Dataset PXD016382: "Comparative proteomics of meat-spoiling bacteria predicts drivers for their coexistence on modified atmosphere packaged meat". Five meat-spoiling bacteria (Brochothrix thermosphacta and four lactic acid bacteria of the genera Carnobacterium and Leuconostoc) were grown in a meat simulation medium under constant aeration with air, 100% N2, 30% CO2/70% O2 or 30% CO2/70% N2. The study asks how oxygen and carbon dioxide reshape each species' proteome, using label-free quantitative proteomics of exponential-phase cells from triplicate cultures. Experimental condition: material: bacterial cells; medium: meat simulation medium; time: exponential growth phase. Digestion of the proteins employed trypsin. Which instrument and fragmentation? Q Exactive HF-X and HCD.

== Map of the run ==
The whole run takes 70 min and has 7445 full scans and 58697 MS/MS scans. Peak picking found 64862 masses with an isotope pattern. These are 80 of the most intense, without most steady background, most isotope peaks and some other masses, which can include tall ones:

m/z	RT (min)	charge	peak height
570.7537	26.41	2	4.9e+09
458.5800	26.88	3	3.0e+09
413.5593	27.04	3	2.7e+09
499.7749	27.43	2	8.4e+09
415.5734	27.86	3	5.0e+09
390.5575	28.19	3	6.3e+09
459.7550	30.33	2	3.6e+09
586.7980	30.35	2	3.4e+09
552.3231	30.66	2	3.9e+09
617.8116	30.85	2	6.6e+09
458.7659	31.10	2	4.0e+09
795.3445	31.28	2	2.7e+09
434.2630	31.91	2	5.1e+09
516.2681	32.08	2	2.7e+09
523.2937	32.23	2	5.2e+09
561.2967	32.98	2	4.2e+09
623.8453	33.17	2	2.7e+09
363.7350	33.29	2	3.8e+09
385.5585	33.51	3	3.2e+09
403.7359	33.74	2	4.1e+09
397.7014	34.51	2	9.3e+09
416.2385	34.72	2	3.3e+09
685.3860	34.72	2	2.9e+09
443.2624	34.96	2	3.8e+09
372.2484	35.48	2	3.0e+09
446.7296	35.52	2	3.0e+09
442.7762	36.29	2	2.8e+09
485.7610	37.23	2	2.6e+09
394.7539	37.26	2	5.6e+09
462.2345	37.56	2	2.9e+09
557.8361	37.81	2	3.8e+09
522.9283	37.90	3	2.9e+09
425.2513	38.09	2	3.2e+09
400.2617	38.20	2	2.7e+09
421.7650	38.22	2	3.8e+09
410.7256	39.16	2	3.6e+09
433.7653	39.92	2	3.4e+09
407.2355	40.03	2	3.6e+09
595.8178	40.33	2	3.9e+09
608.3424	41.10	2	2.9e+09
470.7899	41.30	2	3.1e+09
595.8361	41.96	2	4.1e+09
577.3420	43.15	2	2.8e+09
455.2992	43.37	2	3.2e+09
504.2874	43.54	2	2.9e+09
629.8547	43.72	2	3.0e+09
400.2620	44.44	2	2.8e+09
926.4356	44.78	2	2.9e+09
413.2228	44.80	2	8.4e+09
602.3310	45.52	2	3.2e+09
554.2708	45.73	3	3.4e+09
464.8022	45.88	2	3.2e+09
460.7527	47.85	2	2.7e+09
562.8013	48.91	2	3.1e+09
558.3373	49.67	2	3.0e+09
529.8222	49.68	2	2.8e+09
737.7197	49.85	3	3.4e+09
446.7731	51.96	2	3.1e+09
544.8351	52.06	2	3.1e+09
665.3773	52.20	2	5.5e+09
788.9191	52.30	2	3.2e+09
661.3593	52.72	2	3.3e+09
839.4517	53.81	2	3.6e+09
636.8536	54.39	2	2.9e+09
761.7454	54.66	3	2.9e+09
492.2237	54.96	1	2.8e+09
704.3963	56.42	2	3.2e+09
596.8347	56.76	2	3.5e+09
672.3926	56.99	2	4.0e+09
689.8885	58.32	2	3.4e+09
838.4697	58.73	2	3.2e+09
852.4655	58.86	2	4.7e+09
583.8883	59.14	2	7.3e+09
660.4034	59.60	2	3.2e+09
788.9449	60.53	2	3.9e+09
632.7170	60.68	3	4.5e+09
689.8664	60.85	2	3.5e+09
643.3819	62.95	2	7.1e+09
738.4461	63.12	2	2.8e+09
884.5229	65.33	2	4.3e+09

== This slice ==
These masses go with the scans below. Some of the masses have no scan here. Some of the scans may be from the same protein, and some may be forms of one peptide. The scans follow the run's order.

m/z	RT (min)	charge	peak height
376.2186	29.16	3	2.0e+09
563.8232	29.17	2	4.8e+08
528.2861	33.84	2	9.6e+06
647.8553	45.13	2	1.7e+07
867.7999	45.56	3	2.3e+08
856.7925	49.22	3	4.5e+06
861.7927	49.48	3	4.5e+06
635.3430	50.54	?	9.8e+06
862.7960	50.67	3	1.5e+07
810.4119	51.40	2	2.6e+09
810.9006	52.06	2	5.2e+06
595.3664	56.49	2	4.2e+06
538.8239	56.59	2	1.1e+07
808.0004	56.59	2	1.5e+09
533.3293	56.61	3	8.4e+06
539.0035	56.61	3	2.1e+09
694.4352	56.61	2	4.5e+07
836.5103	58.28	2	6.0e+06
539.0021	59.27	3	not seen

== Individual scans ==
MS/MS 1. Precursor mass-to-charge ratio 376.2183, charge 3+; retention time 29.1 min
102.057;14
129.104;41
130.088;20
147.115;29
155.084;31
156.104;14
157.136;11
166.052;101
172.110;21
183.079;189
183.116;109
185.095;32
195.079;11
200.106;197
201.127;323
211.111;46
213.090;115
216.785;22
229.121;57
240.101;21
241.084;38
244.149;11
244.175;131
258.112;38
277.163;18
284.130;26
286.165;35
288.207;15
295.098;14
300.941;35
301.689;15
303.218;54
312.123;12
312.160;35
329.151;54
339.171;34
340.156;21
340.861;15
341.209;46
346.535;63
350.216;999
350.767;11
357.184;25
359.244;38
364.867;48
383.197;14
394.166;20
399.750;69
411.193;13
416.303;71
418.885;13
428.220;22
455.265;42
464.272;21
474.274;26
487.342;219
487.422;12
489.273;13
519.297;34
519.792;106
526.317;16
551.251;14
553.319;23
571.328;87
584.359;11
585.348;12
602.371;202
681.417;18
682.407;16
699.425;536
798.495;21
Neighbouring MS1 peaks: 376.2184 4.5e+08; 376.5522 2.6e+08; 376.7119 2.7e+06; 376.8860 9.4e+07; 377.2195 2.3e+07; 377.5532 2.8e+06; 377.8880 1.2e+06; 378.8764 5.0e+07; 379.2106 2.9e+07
Peptide call: AQEVPDAIRK
P(correct): 99%
From: Small ribosomal subunit protein uS5 (rpsE, A0A1D2L5F4)
Fragment annotation: 102.06 imm. E, 129.10 y1-H2O, 130.09 y1-NH3, 147.12 y1, 172.11 a2, 183.08 b2-NH3, 185.10 int PD-CO, 200.11 b2, 201.13 int EV-CO, 211.11 int EV-H2O, 213.09 int PD, 229.12 int EV, 240.10 int QE-H2O, 244.18 y4++, 258.11 int QE, 284.13 int PDA, 301.69 y5++, 303.22 y2, 312.12 b3-NH3, 312.16 int VPD, 329.15 b3, 339.17 int QEV-H2O, 341.21 y6-H2O++, 350.22 y6++, 357.18 int QEV, 383.20 int VPDA, 399.75 y7++, 411.19 b4-NH3, 416.30 y3, 428.22 b4, 455.27 y8-H2O++, 464.27 y8++, 487.34 y4, 519.30 y9-H2O++, 519.79 y9-NH3++, 553.32 int PDAIR, 584.36 y5-H2O, 585.35 y5-NH3, 602.37 y5, 681.42 y6-H2O, 699.43 y6, 798.50 y7

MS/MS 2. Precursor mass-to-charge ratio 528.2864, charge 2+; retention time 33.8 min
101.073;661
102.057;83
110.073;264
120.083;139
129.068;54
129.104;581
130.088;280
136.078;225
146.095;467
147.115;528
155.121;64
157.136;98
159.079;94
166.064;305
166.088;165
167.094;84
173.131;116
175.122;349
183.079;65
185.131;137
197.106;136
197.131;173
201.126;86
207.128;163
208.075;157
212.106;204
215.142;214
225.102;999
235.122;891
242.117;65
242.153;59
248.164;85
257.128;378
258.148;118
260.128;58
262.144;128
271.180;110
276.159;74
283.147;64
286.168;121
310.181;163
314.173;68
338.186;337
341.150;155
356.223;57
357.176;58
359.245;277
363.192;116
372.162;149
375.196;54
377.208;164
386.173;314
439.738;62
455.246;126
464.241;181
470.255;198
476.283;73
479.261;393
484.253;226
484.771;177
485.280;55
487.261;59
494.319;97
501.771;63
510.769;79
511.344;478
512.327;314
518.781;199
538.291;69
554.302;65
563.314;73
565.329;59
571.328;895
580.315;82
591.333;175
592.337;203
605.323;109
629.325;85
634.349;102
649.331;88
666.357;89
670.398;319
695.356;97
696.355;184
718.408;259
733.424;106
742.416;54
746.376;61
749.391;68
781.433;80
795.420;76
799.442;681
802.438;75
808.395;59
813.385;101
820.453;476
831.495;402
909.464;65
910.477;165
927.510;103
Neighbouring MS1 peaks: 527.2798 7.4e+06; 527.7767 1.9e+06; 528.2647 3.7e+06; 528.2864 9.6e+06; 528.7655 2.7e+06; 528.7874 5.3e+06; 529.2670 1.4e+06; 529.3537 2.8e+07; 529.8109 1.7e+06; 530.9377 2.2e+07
Peptide call: (cam)-AQEVPDAIR
P(correct): 90%
From: Small ribosomal subunit protein uS5 (rpsE, A0A1D2L5F4)
Fragment annotation: 101.07 a1, 102.06 imm. E, 129.07 b1, 175.12 y1, 257.13 b2, 271.18 y2-NH3, 286.17 y5++, 359.25 y3, 386.17 b3, 455.25 y8-H2O++, 554.30 y5-NH3, 571.33 y5, 670.40 y6, 781.43 y7-H2O, 799.44 y7, 910.48 y8-NH3, 927.51 y8

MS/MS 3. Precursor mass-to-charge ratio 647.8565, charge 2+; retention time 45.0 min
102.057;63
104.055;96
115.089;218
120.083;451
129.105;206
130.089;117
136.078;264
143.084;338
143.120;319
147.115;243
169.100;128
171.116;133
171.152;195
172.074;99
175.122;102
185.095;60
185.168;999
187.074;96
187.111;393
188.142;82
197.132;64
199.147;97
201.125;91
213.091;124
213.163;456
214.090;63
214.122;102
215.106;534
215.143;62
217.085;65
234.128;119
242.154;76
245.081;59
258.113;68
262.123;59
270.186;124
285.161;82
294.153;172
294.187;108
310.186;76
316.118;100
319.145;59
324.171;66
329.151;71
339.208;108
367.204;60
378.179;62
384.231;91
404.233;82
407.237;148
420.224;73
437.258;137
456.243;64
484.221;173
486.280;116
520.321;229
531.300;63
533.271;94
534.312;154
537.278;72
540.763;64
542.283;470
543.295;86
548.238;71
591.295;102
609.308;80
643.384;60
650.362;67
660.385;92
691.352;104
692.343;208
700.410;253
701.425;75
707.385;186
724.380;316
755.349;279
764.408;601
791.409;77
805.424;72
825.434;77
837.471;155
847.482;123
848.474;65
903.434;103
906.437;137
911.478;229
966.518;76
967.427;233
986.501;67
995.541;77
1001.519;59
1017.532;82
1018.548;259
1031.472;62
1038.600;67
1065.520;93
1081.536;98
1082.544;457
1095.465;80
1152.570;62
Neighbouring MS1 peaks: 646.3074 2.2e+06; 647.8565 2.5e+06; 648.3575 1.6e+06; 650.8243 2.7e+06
Peptide call: VLGNFGGGSVLM(ox)K
P(correct): 99%
From: Small ribosomal subunit protein uS5 (rpsE, A0A1D2L5F4)
Fragment annotation: 104.06 imm. M, 120.08 imm. F, 129.11 y1-H2O, 130.09 y1-NH3, 147.12 y1, 172.07 int GGG, 185.17 a2, 213.16 b2, 262.12 int FGG, 270.19 b3, 285.16 int LGN, 294.15 y2, 319.15 int GNF, 367.20 b4-NH3, 384.23 b4, 407.24 y3, 456.24 y9++, 531.30 b5, 643.38 y7-CH4SO, 650.36 y6, 700.41 y8-CH4SO, 707.39 y7, 764.41 y8, 847.48 y9-CH4SO, 911.48 y9, 1018.55 y11-CH4SO, 1065.52 y11-NH3, 1082.54 y11

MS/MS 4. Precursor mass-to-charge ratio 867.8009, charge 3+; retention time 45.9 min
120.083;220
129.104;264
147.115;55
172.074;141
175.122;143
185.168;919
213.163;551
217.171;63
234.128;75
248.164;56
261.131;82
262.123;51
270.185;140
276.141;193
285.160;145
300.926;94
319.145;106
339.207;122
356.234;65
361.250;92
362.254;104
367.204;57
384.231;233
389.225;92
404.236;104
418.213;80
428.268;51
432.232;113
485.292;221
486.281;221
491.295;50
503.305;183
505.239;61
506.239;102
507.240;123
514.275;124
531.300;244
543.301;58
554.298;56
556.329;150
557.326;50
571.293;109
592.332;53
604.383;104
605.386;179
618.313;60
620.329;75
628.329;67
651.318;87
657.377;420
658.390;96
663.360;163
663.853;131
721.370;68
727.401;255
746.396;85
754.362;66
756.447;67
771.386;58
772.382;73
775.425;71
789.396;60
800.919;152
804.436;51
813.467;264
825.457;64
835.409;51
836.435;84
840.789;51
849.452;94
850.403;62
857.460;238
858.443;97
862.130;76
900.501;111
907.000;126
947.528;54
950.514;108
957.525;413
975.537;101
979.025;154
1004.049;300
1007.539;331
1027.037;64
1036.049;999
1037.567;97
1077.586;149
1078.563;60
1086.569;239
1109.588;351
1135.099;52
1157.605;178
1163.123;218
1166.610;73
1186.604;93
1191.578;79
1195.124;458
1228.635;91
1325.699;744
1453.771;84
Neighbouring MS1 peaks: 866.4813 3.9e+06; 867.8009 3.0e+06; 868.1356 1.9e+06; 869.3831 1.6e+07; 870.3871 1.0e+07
Relative to scan 3, the neutral mass is about 1306.68 Da heavier. The peaks in common include that scan's b2, b3, b4 and b5. Shifted by that mass, divided by the ion's charge: that scan's y9++ to 1109.59 (y24++ here).
Peptide call: VLGNFGGGSVLM(ox)KPAAEGSGVTAGGPVR
P(correct): 99%
From: Small ribosomal subunit protein uS5 (rpsE, A0A1D2L5F4)
Fragment annotation: 120.08 imm. F, 172.07 int GN, 175.12 y1, 185.17 a2, 213.16 b2, 234.13 int NF-CO, 261.13 int LM(ox), 262.12 int NF, 270.19 b3, 276.14 int M(ox)K, 285.16 int LGN, 319.15 int GNF, 356.23 a4, 367.20 b4-NH3, 384.23 b4, 389.23 int LM(ox)K, 428.27 y4, 432.23 int LGNF, 485.29 y5, 486.28 int LM(ox)KP, 503.31 a5, 514.28 b5-NH3, 531.30 b5, 556.33 y6, 571.29 b6-NH3, 657.38 y7, 663.36 y15++, 727.40 y16++, 756.45 y8, 771.39 b9-H2O, 772.38 b9-NH3, 789.40 b9, 800.92 y17++, 813.47 y9, 857.46 y18++, 862.13 precursor-NH3+++, 900.50 y10, 907.00 y19++, 950.51 y20++, 957.53 y11, 975.54 y22-CH4SO++, 979.03 y21++, 1004.05 y23-CH4SO++, 1007.54 y22++, 1027.04 y23-H2O++, 1036.05 y23++, 1077.59 y24-CH4SO++, 1078.56 b24-H2O++, 1086.57 y12, 1109.59 y24++, 1157.61 y13, 1163.12 y26-CH4SO++, 1166.61 y25++, 1186.60 y26-NH3++, 1195.12 y26++, 1228.64 y14, 1325.70 y15

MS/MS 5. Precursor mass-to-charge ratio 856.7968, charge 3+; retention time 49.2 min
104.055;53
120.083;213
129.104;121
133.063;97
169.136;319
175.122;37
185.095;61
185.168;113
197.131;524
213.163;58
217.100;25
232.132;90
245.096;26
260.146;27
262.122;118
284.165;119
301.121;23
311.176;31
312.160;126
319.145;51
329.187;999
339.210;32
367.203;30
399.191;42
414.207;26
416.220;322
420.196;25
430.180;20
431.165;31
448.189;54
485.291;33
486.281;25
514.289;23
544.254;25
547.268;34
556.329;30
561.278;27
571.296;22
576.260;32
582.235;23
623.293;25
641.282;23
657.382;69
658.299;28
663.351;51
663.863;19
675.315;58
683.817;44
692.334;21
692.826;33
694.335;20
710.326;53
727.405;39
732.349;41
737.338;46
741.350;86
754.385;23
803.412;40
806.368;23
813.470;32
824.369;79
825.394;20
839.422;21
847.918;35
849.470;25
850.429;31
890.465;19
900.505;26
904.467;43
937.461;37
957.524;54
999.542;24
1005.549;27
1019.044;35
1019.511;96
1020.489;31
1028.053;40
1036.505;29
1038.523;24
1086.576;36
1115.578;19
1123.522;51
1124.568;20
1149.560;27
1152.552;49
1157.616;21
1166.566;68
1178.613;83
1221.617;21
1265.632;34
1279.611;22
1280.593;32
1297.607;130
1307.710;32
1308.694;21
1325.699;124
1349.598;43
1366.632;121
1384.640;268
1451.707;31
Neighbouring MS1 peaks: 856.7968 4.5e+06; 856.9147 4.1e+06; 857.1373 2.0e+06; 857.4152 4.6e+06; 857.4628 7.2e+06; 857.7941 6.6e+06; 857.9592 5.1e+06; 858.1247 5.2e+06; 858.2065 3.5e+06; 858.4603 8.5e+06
Against scan 4, the neutral mass is about 33.01 Da lighter. Shared peaks include that scan's y9, y10, y11, y12, y13, y15, y15++ and y16++. Shifted by that mass, divided by the ion's charge: that scan's y26++ to 1178.61.
Peptide call: VLGN(-nh3)FGGGSVLMKPAAEGSGVTAGGPVR
P(correct): 70%
From: Small ribosomal subunit protein uS5 (rpsE, A0A1D2L5F4), if the peptide is right
Fragment annotation: 104.06 imm. M, 120.08 imm. F, 175.12 y1, 185.17 a2, 213.16 b2, 262.12 int FGG, 311.18 int GGPV, 319.15 int FGGG, 329.19 int GVTA, 339.21 a4, 367.20 b4, 485.29 y5, 556.33 y6, 571.30 b6, 657.38 y7, 663.35 y15++, 727.41 y16++, 813.47 y9, 849.47 y18++, 900.51 y10, 957.52 y11, 999.54 y22++, 1019.04 y23-H2O++, 1028.05 y23++, 1086.58 y12, 1115.58 b12, 1157.62 y13, 1178.61 y26++, 1325.70 y15

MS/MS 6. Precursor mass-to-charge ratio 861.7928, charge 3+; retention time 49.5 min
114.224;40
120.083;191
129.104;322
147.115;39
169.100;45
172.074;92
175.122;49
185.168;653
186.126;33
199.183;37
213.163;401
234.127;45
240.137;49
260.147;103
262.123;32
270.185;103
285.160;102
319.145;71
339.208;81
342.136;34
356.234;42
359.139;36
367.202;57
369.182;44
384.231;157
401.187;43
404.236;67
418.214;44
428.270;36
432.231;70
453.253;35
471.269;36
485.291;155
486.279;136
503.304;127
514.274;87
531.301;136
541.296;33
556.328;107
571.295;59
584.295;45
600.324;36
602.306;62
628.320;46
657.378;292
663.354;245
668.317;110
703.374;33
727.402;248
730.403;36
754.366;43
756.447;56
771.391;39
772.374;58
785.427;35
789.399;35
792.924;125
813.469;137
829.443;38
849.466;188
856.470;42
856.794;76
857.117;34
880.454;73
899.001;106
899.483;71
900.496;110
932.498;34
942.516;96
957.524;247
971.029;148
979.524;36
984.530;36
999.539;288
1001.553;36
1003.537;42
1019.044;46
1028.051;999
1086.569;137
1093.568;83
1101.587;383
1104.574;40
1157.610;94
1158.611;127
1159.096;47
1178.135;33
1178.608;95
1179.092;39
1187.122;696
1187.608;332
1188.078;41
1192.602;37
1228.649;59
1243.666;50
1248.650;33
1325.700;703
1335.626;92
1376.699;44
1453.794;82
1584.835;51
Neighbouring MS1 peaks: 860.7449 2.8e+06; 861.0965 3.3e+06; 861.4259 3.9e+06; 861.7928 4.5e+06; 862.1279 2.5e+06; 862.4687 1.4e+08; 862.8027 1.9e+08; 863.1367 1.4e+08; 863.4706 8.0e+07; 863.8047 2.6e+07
Compared with scan 4, the neutral mass is about 18.02 Da lighter. Shared peaks include that scan's y10, y11, y12, y13, y14, y15, y15++ and y16++.
Peptide call: VLGNFGGGS(-h2o)VLM(ox)KPAAEGSGVTAGGPVR
P(correct): 55%
From: Small ribosomal subunit protein uS5 (rpsE, A0A1D2L5F4), if the peptide is right
Fragment annotation: 120.08 imm. F, 169.10 int S(-h2o)V, 172.07 int GN, 175.12 y1, 185.17 a2, 186.13 y3++, 213.16 b2, 234.13 int NF-CO, 240.14 int PAA, 262.12 int NF, 270.19 b3, 285.16 int LGN, 319.15 int GNF, 339.21 int GS(-h2o)VL, 356.23 a4, 367.20 b4-NH3, 369.18 int PAAE, 384.23 b4, 428.27 y4, 432.23 int LGNF, 485.29 y5, 486.28 int LM(ox)KP, 503.30 a5, 514.27 b5-NH3, 531.30 b5, 556.33 y6, 571.30 b6-NH3, 628.32 b7-NH3, 657.38 y7, 663.35 y15++, 727.40 y16++, 754.37 b9-NH3, 756.45 y8, 771.39 b9, 813.47 y9, 900.50 y10, 932.50 y20-H2O++, 957.52 y11, 1086.57 y12, 1157.61 y13, 1158.61 y13 isotope, 1228.65 y14, 1325.70 y15, 1453.79 y16

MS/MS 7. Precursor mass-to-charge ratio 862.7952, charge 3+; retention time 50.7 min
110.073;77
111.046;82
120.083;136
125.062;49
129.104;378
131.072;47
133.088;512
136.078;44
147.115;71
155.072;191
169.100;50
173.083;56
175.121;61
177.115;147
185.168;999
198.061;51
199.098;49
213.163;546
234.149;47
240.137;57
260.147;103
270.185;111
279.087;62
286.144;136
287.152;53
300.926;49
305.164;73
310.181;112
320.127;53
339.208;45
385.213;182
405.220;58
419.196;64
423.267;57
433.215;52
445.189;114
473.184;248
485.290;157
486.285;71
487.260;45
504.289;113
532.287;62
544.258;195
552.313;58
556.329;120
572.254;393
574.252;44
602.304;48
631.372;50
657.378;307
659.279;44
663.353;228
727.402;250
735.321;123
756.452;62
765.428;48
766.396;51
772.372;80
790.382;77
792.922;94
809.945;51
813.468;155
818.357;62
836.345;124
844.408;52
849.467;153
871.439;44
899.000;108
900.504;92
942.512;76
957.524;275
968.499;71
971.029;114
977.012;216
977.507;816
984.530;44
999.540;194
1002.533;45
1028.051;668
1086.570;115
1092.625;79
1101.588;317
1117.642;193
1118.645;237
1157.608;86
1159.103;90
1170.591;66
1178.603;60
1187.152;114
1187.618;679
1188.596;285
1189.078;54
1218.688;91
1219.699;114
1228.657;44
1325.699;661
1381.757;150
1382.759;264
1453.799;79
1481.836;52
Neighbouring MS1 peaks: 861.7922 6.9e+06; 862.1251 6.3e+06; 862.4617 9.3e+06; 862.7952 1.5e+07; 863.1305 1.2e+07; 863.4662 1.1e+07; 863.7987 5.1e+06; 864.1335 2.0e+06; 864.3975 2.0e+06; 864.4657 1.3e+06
Compared with scan 4, this peptide measures about 15.02 Da lighter. Recurring here: that scan's y9, y10, y11, y12, y13, y15, y15++ and y16++. Moved by the same mass, divided by the ion's charge: that scan's y25++ to 1159.10, y26++ to 1187.62.
Peptide call: VLGN(deam)FGGGSVLMKPAAEGSGVTAGGPVR
P(correct): 99%
From: Small ribosomal subunit protein uS5 (rpsE, A0A1D2L5F4)
Fragment annotation: 120.08 imm. F, 169.10 int PA, 175.12 y1, 185.17 a2, 213.16 b2, 240.14 int PAA, 260.15 int MK, 270.19 b3, 286.14 int LGN(deam), 320.13 int GN(deam)F, 385.21 b4, 433.22 int LGN(deam)F, 485.29 y5, 504.29 a5, 532.29 b5, 556.33 y6, 657.38 y7, 663.35 y15++, 727.40 y16++, 756.45 y8, 772.37 b9-H2O, 790.38 b9, 792.92 y17++, 813.47 y9, 849.47 y18++, 871.44 b10-H2O, 899.00 y19++, 900.50 y10, 942.51 y20++, 957.52 y11, 971.03 y21++, 984.53 b11-H2O, 999.54 y22++, 1002.53 b11, 1028.05 y23++, 1086.57 y12, 1101.59 y24++, 1157.61 y13, 1159.10 y25++, 1178.60 y26-H2O++, 1187.62 y26++, 1325.70 y15, 1453.80 y16

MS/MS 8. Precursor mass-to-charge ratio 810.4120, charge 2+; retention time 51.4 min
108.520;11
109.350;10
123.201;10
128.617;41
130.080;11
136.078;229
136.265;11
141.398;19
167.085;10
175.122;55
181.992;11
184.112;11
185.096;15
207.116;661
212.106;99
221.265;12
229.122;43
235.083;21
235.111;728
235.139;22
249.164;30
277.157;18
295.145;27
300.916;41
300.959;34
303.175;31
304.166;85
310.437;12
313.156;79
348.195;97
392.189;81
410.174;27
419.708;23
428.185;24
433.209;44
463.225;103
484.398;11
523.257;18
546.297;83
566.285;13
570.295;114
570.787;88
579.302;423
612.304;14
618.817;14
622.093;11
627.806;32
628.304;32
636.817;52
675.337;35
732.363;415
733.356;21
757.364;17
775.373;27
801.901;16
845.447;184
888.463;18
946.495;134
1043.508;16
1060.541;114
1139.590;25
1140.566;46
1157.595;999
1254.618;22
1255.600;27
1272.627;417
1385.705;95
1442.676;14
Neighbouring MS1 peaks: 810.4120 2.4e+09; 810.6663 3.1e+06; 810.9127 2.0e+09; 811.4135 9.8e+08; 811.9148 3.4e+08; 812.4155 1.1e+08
Peptide call: AYIDPNTLGELEER
P(correct): 99%
From: Small ribosomal subunit protein uS5 (rpsE, A0A1D2L5F4)
Fragment annotation: 136.08 imm. Y, 175.12 y1, 184.11 int PN-CO, 207.12 a2, 212.11 int PN, 229.12 int ID, 235.11 b2, 249.16 int YI-CO, 277.16 int YI, 295.15 int PNT-H2O, 304.17 y2, 313.16 int PNT, 348.20 b3, 392.19 int YID, 428.19 int DPNT, 433.21 y3, 463.23 b4, 546.30 y4, 570.30 y10-H2O++, 570.79 y10-NH3++, 579.30 y10++, 612.30 int PNTLGE, 627.81 y11-H2O++, 628.30 y11-NH3++, 636.82 y11++, 675.34 y5, 732.36 y6, 757.36 b7-H2O, 775.37 b7, 801.90 precursor-NH3++, 845.45 y7, 888.46 b8, 946.50 y8, 1043.51 y9-NH3, 1060.54 y9, 1139.59 y10-H2O, 1140.57 y10-NH3, 1157.60 y10, 1254.62 y11-H2O, 1255.60 y11-NH3, 1272.63 y11, 1385.71 y12

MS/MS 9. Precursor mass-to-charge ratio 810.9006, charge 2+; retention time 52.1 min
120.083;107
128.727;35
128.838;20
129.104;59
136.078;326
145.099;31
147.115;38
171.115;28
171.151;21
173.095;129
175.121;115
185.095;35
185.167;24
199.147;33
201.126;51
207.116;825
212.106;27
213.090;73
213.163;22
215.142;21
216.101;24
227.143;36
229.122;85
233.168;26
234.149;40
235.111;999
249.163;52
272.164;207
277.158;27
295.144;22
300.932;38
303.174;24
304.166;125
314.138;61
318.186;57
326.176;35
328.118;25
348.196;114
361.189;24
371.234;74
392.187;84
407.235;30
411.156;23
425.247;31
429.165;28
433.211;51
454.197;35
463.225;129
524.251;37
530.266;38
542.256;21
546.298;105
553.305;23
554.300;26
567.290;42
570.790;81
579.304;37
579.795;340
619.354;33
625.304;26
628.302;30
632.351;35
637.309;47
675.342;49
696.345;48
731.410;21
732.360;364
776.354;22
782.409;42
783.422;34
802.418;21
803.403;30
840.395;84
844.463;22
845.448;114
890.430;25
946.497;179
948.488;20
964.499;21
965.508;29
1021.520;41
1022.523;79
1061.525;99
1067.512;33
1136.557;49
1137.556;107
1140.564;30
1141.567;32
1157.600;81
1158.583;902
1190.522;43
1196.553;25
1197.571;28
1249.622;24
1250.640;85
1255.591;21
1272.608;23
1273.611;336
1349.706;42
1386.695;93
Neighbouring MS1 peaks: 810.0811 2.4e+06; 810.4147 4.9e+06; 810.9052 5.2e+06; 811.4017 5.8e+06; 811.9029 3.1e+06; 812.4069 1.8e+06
Compared with scan 8, this peptide measures about 0.98 Da heavier. Shared peaks include scan 8's y1, y2, y3, y4, y5, y6, y7 and y8. Shifted by that mass, divided by the ion's charge: that scan's b7 to 776.35, y9 to 1061.53, y10 to 1158.58, y10++ to 579.80, y11 to 1273.61.
Peptide call: AYIDPN(deam)TLGELEER
P(correct): 99%
From: Small ribosomal subunit protein uS5 (rpsE, A0A1D2L5F4)
Fragment annotation: 136.08 imm. Y, 171.12 int LG, 175.12 y1, 185.10 int DP-CO, 201.13 int ID-CO, 207.12 a2, 213.09 int DP, 215.14 int TL, 229.12 int ID, 235.11 b2, 249.16 int YI-CO, 272.16 int TLG, 277.16 int YI, 304.17 y2, 314.14 int PN(deam)T, 326.18 int IDP, 328.12 int DPN(deam), 348.20 b3, 392.19 int YID, 429.17 int DPN(deam)T, 433.21 y3, 463.23 b4, 546.30 y4, 570.79 y10-H2O++, 579.80 y10++, 628.30 y11-H2O++, 637.31 y11++, 675.34 y5, 732.36 y6, 776.35 b7, 845.45 y7, 946.50 y8, 1061.53 y9, 1140.56 y10-H2O, 1141.57 y10-H2O isotope, 1158.58 y10, 1255.59 y11-H2O, 1273.61 y11, 1386.70 y12

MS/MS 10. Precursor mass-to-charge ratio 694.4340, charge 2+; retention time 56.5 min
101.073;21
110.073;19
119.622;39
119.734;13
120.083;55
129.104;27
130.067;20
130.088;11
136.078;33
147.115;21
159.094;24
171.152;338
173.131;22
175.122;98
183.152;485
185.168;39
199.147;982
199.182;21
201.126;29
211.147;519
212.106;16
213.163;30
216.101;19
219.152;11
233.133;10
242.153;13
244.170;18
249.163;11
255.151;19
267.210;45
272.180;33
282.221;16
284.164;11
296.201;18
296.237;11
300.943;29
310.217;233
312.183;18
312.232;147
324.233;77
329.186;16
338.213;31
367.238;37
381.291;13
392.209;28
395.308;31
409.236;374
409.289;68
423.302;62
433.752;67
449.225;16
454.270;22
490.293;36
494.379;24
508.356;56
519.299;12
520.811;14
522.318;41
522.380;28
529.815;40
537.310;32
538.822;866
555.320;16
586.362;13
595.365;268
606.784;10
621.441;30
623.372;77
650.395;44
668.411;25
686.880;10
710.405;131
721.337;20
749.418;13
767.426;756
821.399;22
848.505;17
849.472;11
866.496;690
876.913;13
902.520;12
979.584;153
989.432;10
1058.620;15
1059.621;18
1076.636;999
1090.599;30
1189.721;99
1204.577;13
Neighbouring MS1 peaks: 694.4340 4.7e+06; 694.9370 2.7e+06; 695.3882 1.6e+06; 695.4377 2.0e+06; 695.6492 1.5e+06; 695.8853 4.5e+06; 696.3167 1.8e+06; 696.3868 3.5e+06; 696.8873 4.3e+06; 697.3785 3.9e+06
Peptide call: VVLPIVGSTIPHR
P(correct): 99%
From: Small ribosomal subunit protein uS5 (rpsE, A0A1D2L5F4)
Fragment annotation: 110.07 imm. H, 171.15 a2, 175.12 y1, 183.15 int LP-CO, 185.17 int VL-CO, 199.15 b2, 211.15 int LP, 213.16 int VL, 310.22 int VLP, 312.18 y2, 312.23 b3, 324.23 int LPI, 367.24 int PIVG, 381.29 a4, 392.21 y3-NH3, 409.24 y3, 409.29 b4, 423.30 int VLPI, 433.75 y8++, 454.27 int PIVGS, 490.29 y9++, 522.32 y4, 529.82 y10-H2O++, 538.82 y10++, 555.32 int PIVGST, 586.36 y11-H2O++, 595.37 y11++, 621.44 b6, 623.37 y5, 710.41 y6, 749.42 y7-H2O, 767.43 y7, 849.47 y8-NH3, 866.50 y8, 979.58 y9, 1058.62 y10-H2O, 1059.62 y10-H2O isotope, 1076.64 y10, 1189.72 y11

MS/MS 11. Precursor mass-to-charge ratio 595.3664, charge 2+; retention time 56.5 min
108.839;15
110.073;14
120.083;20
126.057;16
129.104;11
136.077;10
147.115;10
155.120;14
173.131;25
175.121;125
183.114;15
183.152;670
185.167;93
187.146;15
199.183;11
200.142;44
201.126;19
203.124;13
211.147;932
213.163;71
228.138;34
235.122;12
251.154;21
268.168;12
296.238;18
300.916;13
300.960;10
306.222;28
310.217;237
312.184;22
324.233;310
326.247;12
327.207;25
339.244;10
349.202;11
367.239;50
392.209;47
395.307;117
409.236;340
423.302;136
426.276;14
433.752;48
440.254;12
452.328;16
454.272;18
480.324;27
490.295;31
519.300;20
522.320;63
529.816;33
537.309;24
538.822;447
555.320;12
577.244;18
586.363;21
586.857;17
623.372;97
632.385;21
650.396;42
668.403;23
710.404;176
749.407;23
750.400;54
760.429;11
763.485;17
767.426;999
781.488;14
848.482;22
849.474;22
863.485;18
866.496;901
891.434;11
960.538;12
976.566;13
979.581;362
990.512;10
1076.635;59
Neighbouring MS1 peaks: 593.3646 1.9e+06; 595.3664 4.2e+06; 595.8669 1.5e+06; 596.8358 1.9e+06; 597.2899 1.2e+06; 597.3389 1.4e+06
Relative to scan 10, the neutral mass is about 198.14 Da lighter. The peaks in common include that scan's y6, y7, y8, y8++, y9, y9++, y10 and y10++. Shifted by that mass: scan 10's b4 to 211.15 (b2 here), b6 to 423.30 (b4 here).
Peptide call: LPIVGSTIPHR
P(correct): 99%
From: Small ribosomal subunit protein uS5 (rpsE, A0A1D2L5F4)
Fragment annotation: 110.07 imm. H, 175.12 y1, 183.15 a2, 185.17 int IV-CO, 211.15 b2, 213.16 int IV, 235.12 int PH, 296.24 a3, 306.22 b3-H2O, 310.22 int PIV, 312.18 y2, 324.23 b3, 367.24 int PIVG, 392.21 y3-NH3, 395.31 a4, 409.24 y3, 423.30 b4, 433.75 y8++, 452.33 a5, 454.27 int PIVGS, 480.32 b5, 490.30 y9++, 522.32 y4, 529.82 y10-H2O++, 538.82 y10++, 555.32 int PIVGST, 586.36 precursor-H2O++, 586.86 precursor-NH3++, 623.37 y5, 650.40 b7-H2O, 668.40 b7, 710.40 y6, 750.40 y7-NH3, 763.49 b8-H2O, 767.43 y7, 781.49 b8, 848.48 y8-H2O, 849.47 y8-NH3, 866.50 y8, 979.58 y9, 1076.64 y10

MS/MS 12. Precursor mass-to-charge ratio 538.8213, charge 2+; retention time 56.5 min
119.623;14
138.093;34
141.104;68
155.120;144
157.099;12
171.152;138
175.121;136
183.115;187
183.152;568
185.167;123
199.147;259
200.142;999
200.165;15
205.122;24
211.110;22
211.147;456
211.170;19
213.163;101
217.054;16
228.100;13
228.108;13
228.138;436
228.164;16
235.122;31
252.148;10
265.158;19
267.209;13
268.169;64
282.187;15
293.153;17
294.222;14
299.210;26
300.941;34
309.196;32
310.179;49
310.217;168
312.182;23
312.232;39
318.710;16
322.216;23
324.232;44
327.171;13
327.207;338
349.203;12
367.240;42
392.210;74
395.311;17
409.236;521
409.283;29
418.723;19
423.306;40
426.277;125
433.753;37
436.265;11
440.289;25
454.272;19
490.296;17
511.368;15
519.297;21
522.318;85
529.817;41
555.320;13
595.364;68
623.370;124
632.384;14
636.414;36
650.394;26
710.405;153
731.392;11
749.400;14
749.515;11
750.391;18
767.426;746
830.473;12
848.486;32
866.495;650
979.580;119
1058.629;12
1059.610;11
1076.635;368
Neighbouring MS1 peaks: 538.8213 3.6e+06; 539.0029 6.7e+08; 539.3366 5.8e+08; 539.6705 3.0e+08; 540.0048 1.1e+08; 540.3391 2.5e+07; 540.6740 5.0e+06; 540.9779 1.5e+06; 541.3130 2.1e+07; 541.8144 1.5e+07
Against scan 11, this peptide measures about 113.09 Da lighter. The peaks in common include that scan's y4, y5, y6, y7, y8, y8++, y9 and y9++. Moved by the same mass: scan 11's b3 to 211.15 (b2 here), b4 to 310.22 (b3 here), b5 to 367.24 (b4 here), b7 to 555.32 (b6 here).
Peptide call: PIVGSTIPHR
P(correct): 99%
From: Small ribosomal subunit protein uS5 (rpsE, A0A1D2L5F4)
Fragment annotation: 157.10 int VG, 175.12 y1, 183.15 a2, 185.17 int IV-CO, 211.15 b2, 213.16 int IV, 235.12 int PH, 310.22 b3, 312.18 y2, 367.24 b4, 392.21 y3-NH3, 409.24 y3, 426.28 a5, 433.75 y8++, 436.27 b5-H2O, 454.27 b5, 490.30 y9++, 522.32 y4, 529.82 precursor-H2O++, 555.32 b6, 623.37 y5, 650.39 b7-H2O, 710.41 y6, 767.43 y7, 848.49 y8-H2O, 866.50 y8, 979.58 y9, 1076.64 precursor

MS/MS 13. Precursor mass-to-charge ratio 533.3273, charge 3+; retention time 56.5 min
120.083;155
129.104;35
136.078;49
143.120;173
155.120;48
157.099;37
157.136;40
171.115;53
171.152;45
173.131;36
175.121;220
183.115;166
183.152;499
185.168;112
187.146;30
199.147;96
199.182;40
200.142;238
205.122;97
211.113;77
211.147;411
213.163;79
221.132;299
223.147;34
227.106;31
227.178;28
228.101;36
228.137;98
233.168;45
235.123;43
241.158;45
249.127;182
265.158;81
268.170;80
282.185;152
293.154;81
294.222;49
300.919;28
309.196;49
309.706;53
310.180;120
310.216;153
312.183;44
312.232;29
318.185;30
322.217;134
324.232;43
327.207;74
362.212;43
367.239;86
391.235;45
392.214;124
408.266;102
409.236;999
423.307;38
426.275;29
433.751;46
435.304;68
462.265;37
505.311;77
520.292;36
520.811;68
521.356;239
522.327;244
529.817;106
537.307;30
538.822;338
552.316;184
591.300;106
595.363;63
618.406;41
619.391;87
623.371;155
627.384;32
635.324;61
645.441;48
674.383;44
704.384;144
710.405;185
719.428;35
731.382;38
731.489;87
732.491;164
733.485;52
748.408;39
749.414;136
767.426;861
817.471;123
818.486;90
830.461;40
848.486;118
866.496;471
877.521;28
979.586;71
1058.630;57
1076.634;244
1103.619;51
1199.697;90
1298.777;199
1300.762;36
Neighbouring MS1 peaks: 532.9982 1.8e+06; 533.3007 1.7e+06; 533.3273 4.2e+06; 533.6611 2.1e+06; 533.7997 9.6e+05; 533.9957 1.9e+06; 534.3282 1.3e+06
Peptide call: no confident match

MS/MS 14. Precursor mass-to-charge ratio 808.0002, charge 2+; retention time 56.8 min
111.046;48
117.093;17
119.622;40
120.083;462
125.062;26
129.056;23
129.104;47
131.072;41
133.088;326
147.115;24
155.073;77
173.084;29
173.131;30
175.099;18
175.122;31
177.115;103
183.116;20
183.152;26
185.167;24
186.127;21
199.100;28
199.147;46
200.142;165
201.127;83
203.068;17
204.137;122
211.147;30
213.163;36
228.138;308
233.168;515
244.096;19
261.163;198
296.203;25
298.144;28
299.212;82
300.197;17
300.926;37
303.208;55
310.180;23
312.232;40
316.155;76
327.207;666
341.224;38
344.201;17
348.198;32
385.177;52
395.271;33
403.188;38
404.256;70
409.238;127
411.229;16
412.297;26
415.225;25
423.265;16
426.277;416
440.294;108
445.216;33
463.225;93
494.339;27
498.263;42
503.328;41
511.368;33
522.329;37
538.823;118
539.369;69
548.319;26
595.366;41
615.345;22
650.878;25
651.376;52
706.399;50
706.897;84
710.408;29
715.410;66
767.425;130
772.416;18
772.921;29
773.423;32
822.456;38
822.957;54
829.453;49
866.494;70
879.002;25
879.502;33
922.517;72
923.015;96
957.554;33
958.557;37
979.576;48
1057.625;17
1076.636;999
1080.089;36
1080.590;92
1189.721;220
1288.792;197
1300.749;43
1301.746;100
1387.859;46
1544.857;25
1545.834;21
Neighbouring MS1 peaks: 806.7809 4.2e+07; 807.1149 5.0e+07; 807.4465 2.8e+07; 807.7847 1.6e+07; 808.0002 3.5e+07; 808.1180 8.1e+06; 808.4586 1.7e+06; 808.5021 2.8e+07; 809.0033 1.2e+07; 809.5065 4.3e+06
Against scan 10, this peptide measures about 227.13 Da heavier. The two peak together, so the shorter may have broken off the longer in the ion source. The peaks in common include scan 10's y6, y7, y8, y9, y10, y10++, y11 and y11++. Moved by the same mass: that scan's b2 to 426.28 (b4 here), b3 to 539.37 (b5 here).
Peptide call: NLVVLPIVGSTIPHR
P(correct): 99%
From: Small ribosomal subunit protein uS5 (rpsE, A0A1D2L5F4)
Fragment annotation: 175.12 y1, 183.15 int LP-CO, 185.17 int LV-CO, 199.15 int VV, 200.14 a2, 211.15 int LP, 213.16 int LV, 228.14 b2, 299.21 a3, 310.18 b3-NH3, 312.23 int LVV, 327.21 b3, 409.24 y3, 426.28 b4, 511.37 a5, 522.33 b5-NH3, 538.82 y10++, 539.37 b5, 595.37 y11++, 710.41 y6, 767.43 y7, 866.49 y8, 979.58 y9, 1076.64 y10, 1189.72 y11, 1288.79 y12, 1387.86 y13

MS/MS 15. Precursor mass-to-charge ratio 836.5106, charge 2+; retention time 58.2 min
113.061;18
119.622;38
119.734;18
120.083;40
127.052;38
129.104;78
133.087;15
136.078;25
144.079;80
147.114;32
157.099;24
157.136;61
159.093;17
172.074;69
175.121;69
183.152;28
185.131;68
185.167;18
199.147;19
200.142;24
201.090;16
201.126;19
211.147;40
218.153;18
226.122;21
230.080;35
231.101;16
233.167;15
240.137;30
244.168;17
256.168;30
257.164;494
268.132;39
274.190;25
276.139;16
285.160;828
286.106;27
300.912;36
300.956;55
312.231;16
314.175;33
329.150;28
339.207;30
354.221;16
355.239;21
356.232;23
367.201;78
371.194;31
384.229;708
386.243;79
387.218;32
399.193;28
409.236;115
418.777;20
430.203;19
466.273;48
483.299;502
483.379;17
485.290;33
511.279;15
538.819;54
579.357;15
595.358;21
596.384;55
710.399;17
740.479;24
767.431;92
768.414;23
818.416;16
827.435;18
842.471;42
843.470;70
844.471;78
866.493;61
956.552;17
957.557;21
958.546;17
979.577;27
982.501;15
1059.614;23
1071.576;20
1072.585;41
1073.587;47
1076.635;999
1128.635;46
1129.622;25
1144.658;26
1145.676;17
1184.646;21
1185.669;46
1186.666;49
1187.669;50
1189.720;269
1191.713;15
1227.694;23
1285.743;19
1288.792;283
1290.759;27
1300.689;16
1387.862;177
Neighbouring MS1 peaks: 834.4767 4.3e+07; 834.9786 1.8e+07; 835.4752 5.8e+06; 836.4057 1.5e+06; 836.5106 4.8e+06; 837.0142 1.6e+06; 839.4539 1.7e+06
Compared with scan 14, the neutral mass is about 57.02 Da heavier. Shared peaks include scan 14's y8, y9, y10, y10++, y11, y11++, y12 and y13. Moved by the same mass: that scan's b2 to 285.16, b3 to 384.23, b4 to 483.30, b5 to 596.38.
Peptide call: (cam)-NLVVLPIVGSTIPHR
P(correct): 60%
From: Small ribosomal subunit protein uS5 (rpsE, A0A1D2L5F4), if the peptide is right
Fragment annotation: 129.10 int VG-CO, 144.08 a1, 157.10 int VG, 172.07 b1, 175.12 y1, 183.15 int LP-CO, 199.15 int VV, 211.15 int LP, 257.16 a2, 268.13 b2-NH3, 285.16 b2, 312.23 int LVV, 356.23 a3, 367.20 b3-NH3, 384.23 b3, 409.24 y3, 466.27 b4-NH3, 483.30 b4, 538.82 y10++, 579.36 b5-NH3, 595.36 y11++, 596.38 b5, 710.40 y6, 767.43 y7, 866.49 y8, 979.58 y9, 1059.61 y10-NH3, 1076.64 y10, 1189.72 y11, 1288.79 y12, 1387.86 y13

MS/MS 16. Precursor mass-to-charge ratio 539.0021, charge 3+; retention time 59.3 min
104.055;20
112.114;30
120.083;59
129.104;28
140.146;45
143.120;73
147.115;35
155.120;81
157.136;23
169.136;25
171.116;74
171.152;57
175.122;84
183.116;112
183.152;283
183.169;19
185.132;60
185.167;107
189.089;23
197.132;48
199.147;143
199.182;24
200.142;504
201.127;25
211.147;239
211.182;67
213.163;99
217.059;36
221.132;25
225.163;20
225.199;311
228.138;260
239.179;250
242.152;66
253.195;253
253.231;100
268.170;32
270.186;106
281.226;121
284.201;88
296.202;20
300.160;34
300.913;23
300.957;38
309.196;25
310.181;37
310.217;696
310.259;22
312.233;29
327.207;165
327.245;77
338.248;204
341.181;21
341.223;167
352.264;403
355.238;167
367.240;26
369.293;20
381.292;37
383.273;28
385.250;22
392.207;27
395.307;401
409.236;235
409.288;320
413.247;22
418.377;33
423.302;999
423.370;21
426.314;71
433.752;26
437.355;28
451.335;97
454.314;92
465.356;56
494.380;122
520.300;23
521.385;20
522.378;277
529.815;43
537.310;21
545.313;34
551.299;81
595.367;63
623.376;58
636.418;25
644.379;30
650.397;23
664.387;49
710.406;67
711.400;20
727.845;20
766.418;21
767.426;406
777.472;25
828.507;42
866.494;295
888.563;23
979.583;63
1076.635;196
The same neutral mass as scan 14, in a different charge state, but 2 min later. Recurring here: scan 14's y1, y3, y6, y7, y8, y9, y10 and y11++.
Peptide call: NLVVLPIVGSTIPHR
P(correct): 99%
From: Small ribosomal subunit protein uS5 (rpsE, A0A1D2L5F4)
Fragment annotation: 175.12 y1, 200.14 a2, 228.14 b2, 270.19 int IVG, 309.20 b3-H2O, 310.18 b3-NH3, 310.22 int VLP, 312.23 int LVV, 327.21 b3, 367.24 int PIVG, 392.21 y3-NH3, 409.24 y3, 409.29 int VVLP, 423.30 int VLPI, 433.75 y8++, 529.82 y10-H2O++, 595.37 y11++, 623.38 y5, 636.42 b6, 710.41 y6, 767.43 y7, 866.49 y8, 888.56 b9-NH3, 979.58 y9, 1076.64 y10

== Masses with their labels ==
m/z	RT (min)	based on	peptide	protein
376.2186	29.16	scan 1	AQEVPDAIRK	rpsE
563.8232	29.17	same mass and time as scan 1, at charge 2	AQEVPDAIRK	rpsE
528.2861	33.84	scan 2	(cam)-AQEVPDAIR	rpsE
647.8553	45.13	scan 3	VLGNFGGGSVLM(ox)K	rpsE
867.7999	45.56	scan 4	VLGNFGGGSVLM(ox)KPAAEGSGVTAGGPVR	rpsE
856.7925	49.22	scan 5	VLGN(-nh3)FGGGSVLMKPAAEGSGVTAGGPVR (uncertain)	rpsE, if the peptide is right
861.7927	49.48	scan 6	VLGNFGGGS(-h2o)VLM(ox)KPAAEGSGVTAGGPVR (uncertain)	rpsE, if the peptide is right
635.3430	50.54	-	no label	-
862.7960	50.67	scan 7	VLGN(deam)FGGGSVLMKPAAEGSGVTAGGPVR	rpsE
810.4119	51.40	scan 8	AYIDPNTLGELEER	rpsE
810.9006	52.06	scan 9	AYIDPN(deam)TLGELEER	rpsE
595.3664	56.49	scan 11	LPIVGSTIPHR	rpsE
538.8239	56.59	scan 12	PIVGSTIPHR	rpsE
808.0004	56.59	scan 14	NLVVLPIVGSTIPHR	rpsE
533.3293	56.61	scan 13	no label	-
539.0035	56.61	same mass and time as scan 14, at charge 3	NLVVLPIVGSTIPHR	rpsE
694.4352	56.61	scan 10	VVLPIVGSTIPHR	rpsE
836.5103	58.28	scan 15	(cam)-NLVVLPIVGSTIPHR (uncertain)	rpsE, if the peptide is right
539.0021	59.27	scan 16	NLVVLPIVGSTIPHR	rpsE

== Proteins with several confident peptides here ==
- Scans 1, 2, 3, 4, 7, 8, 9, 10, 11, 12, 14 and 16: 9 peptides of Small ribosomal subunit protein uS5 (rpsE, A0A1D2L5F4). These scans cover residues 2-15, 54-63 and 71-113 of its 167 residues. Scans 5, 6 and 15 may belong here too.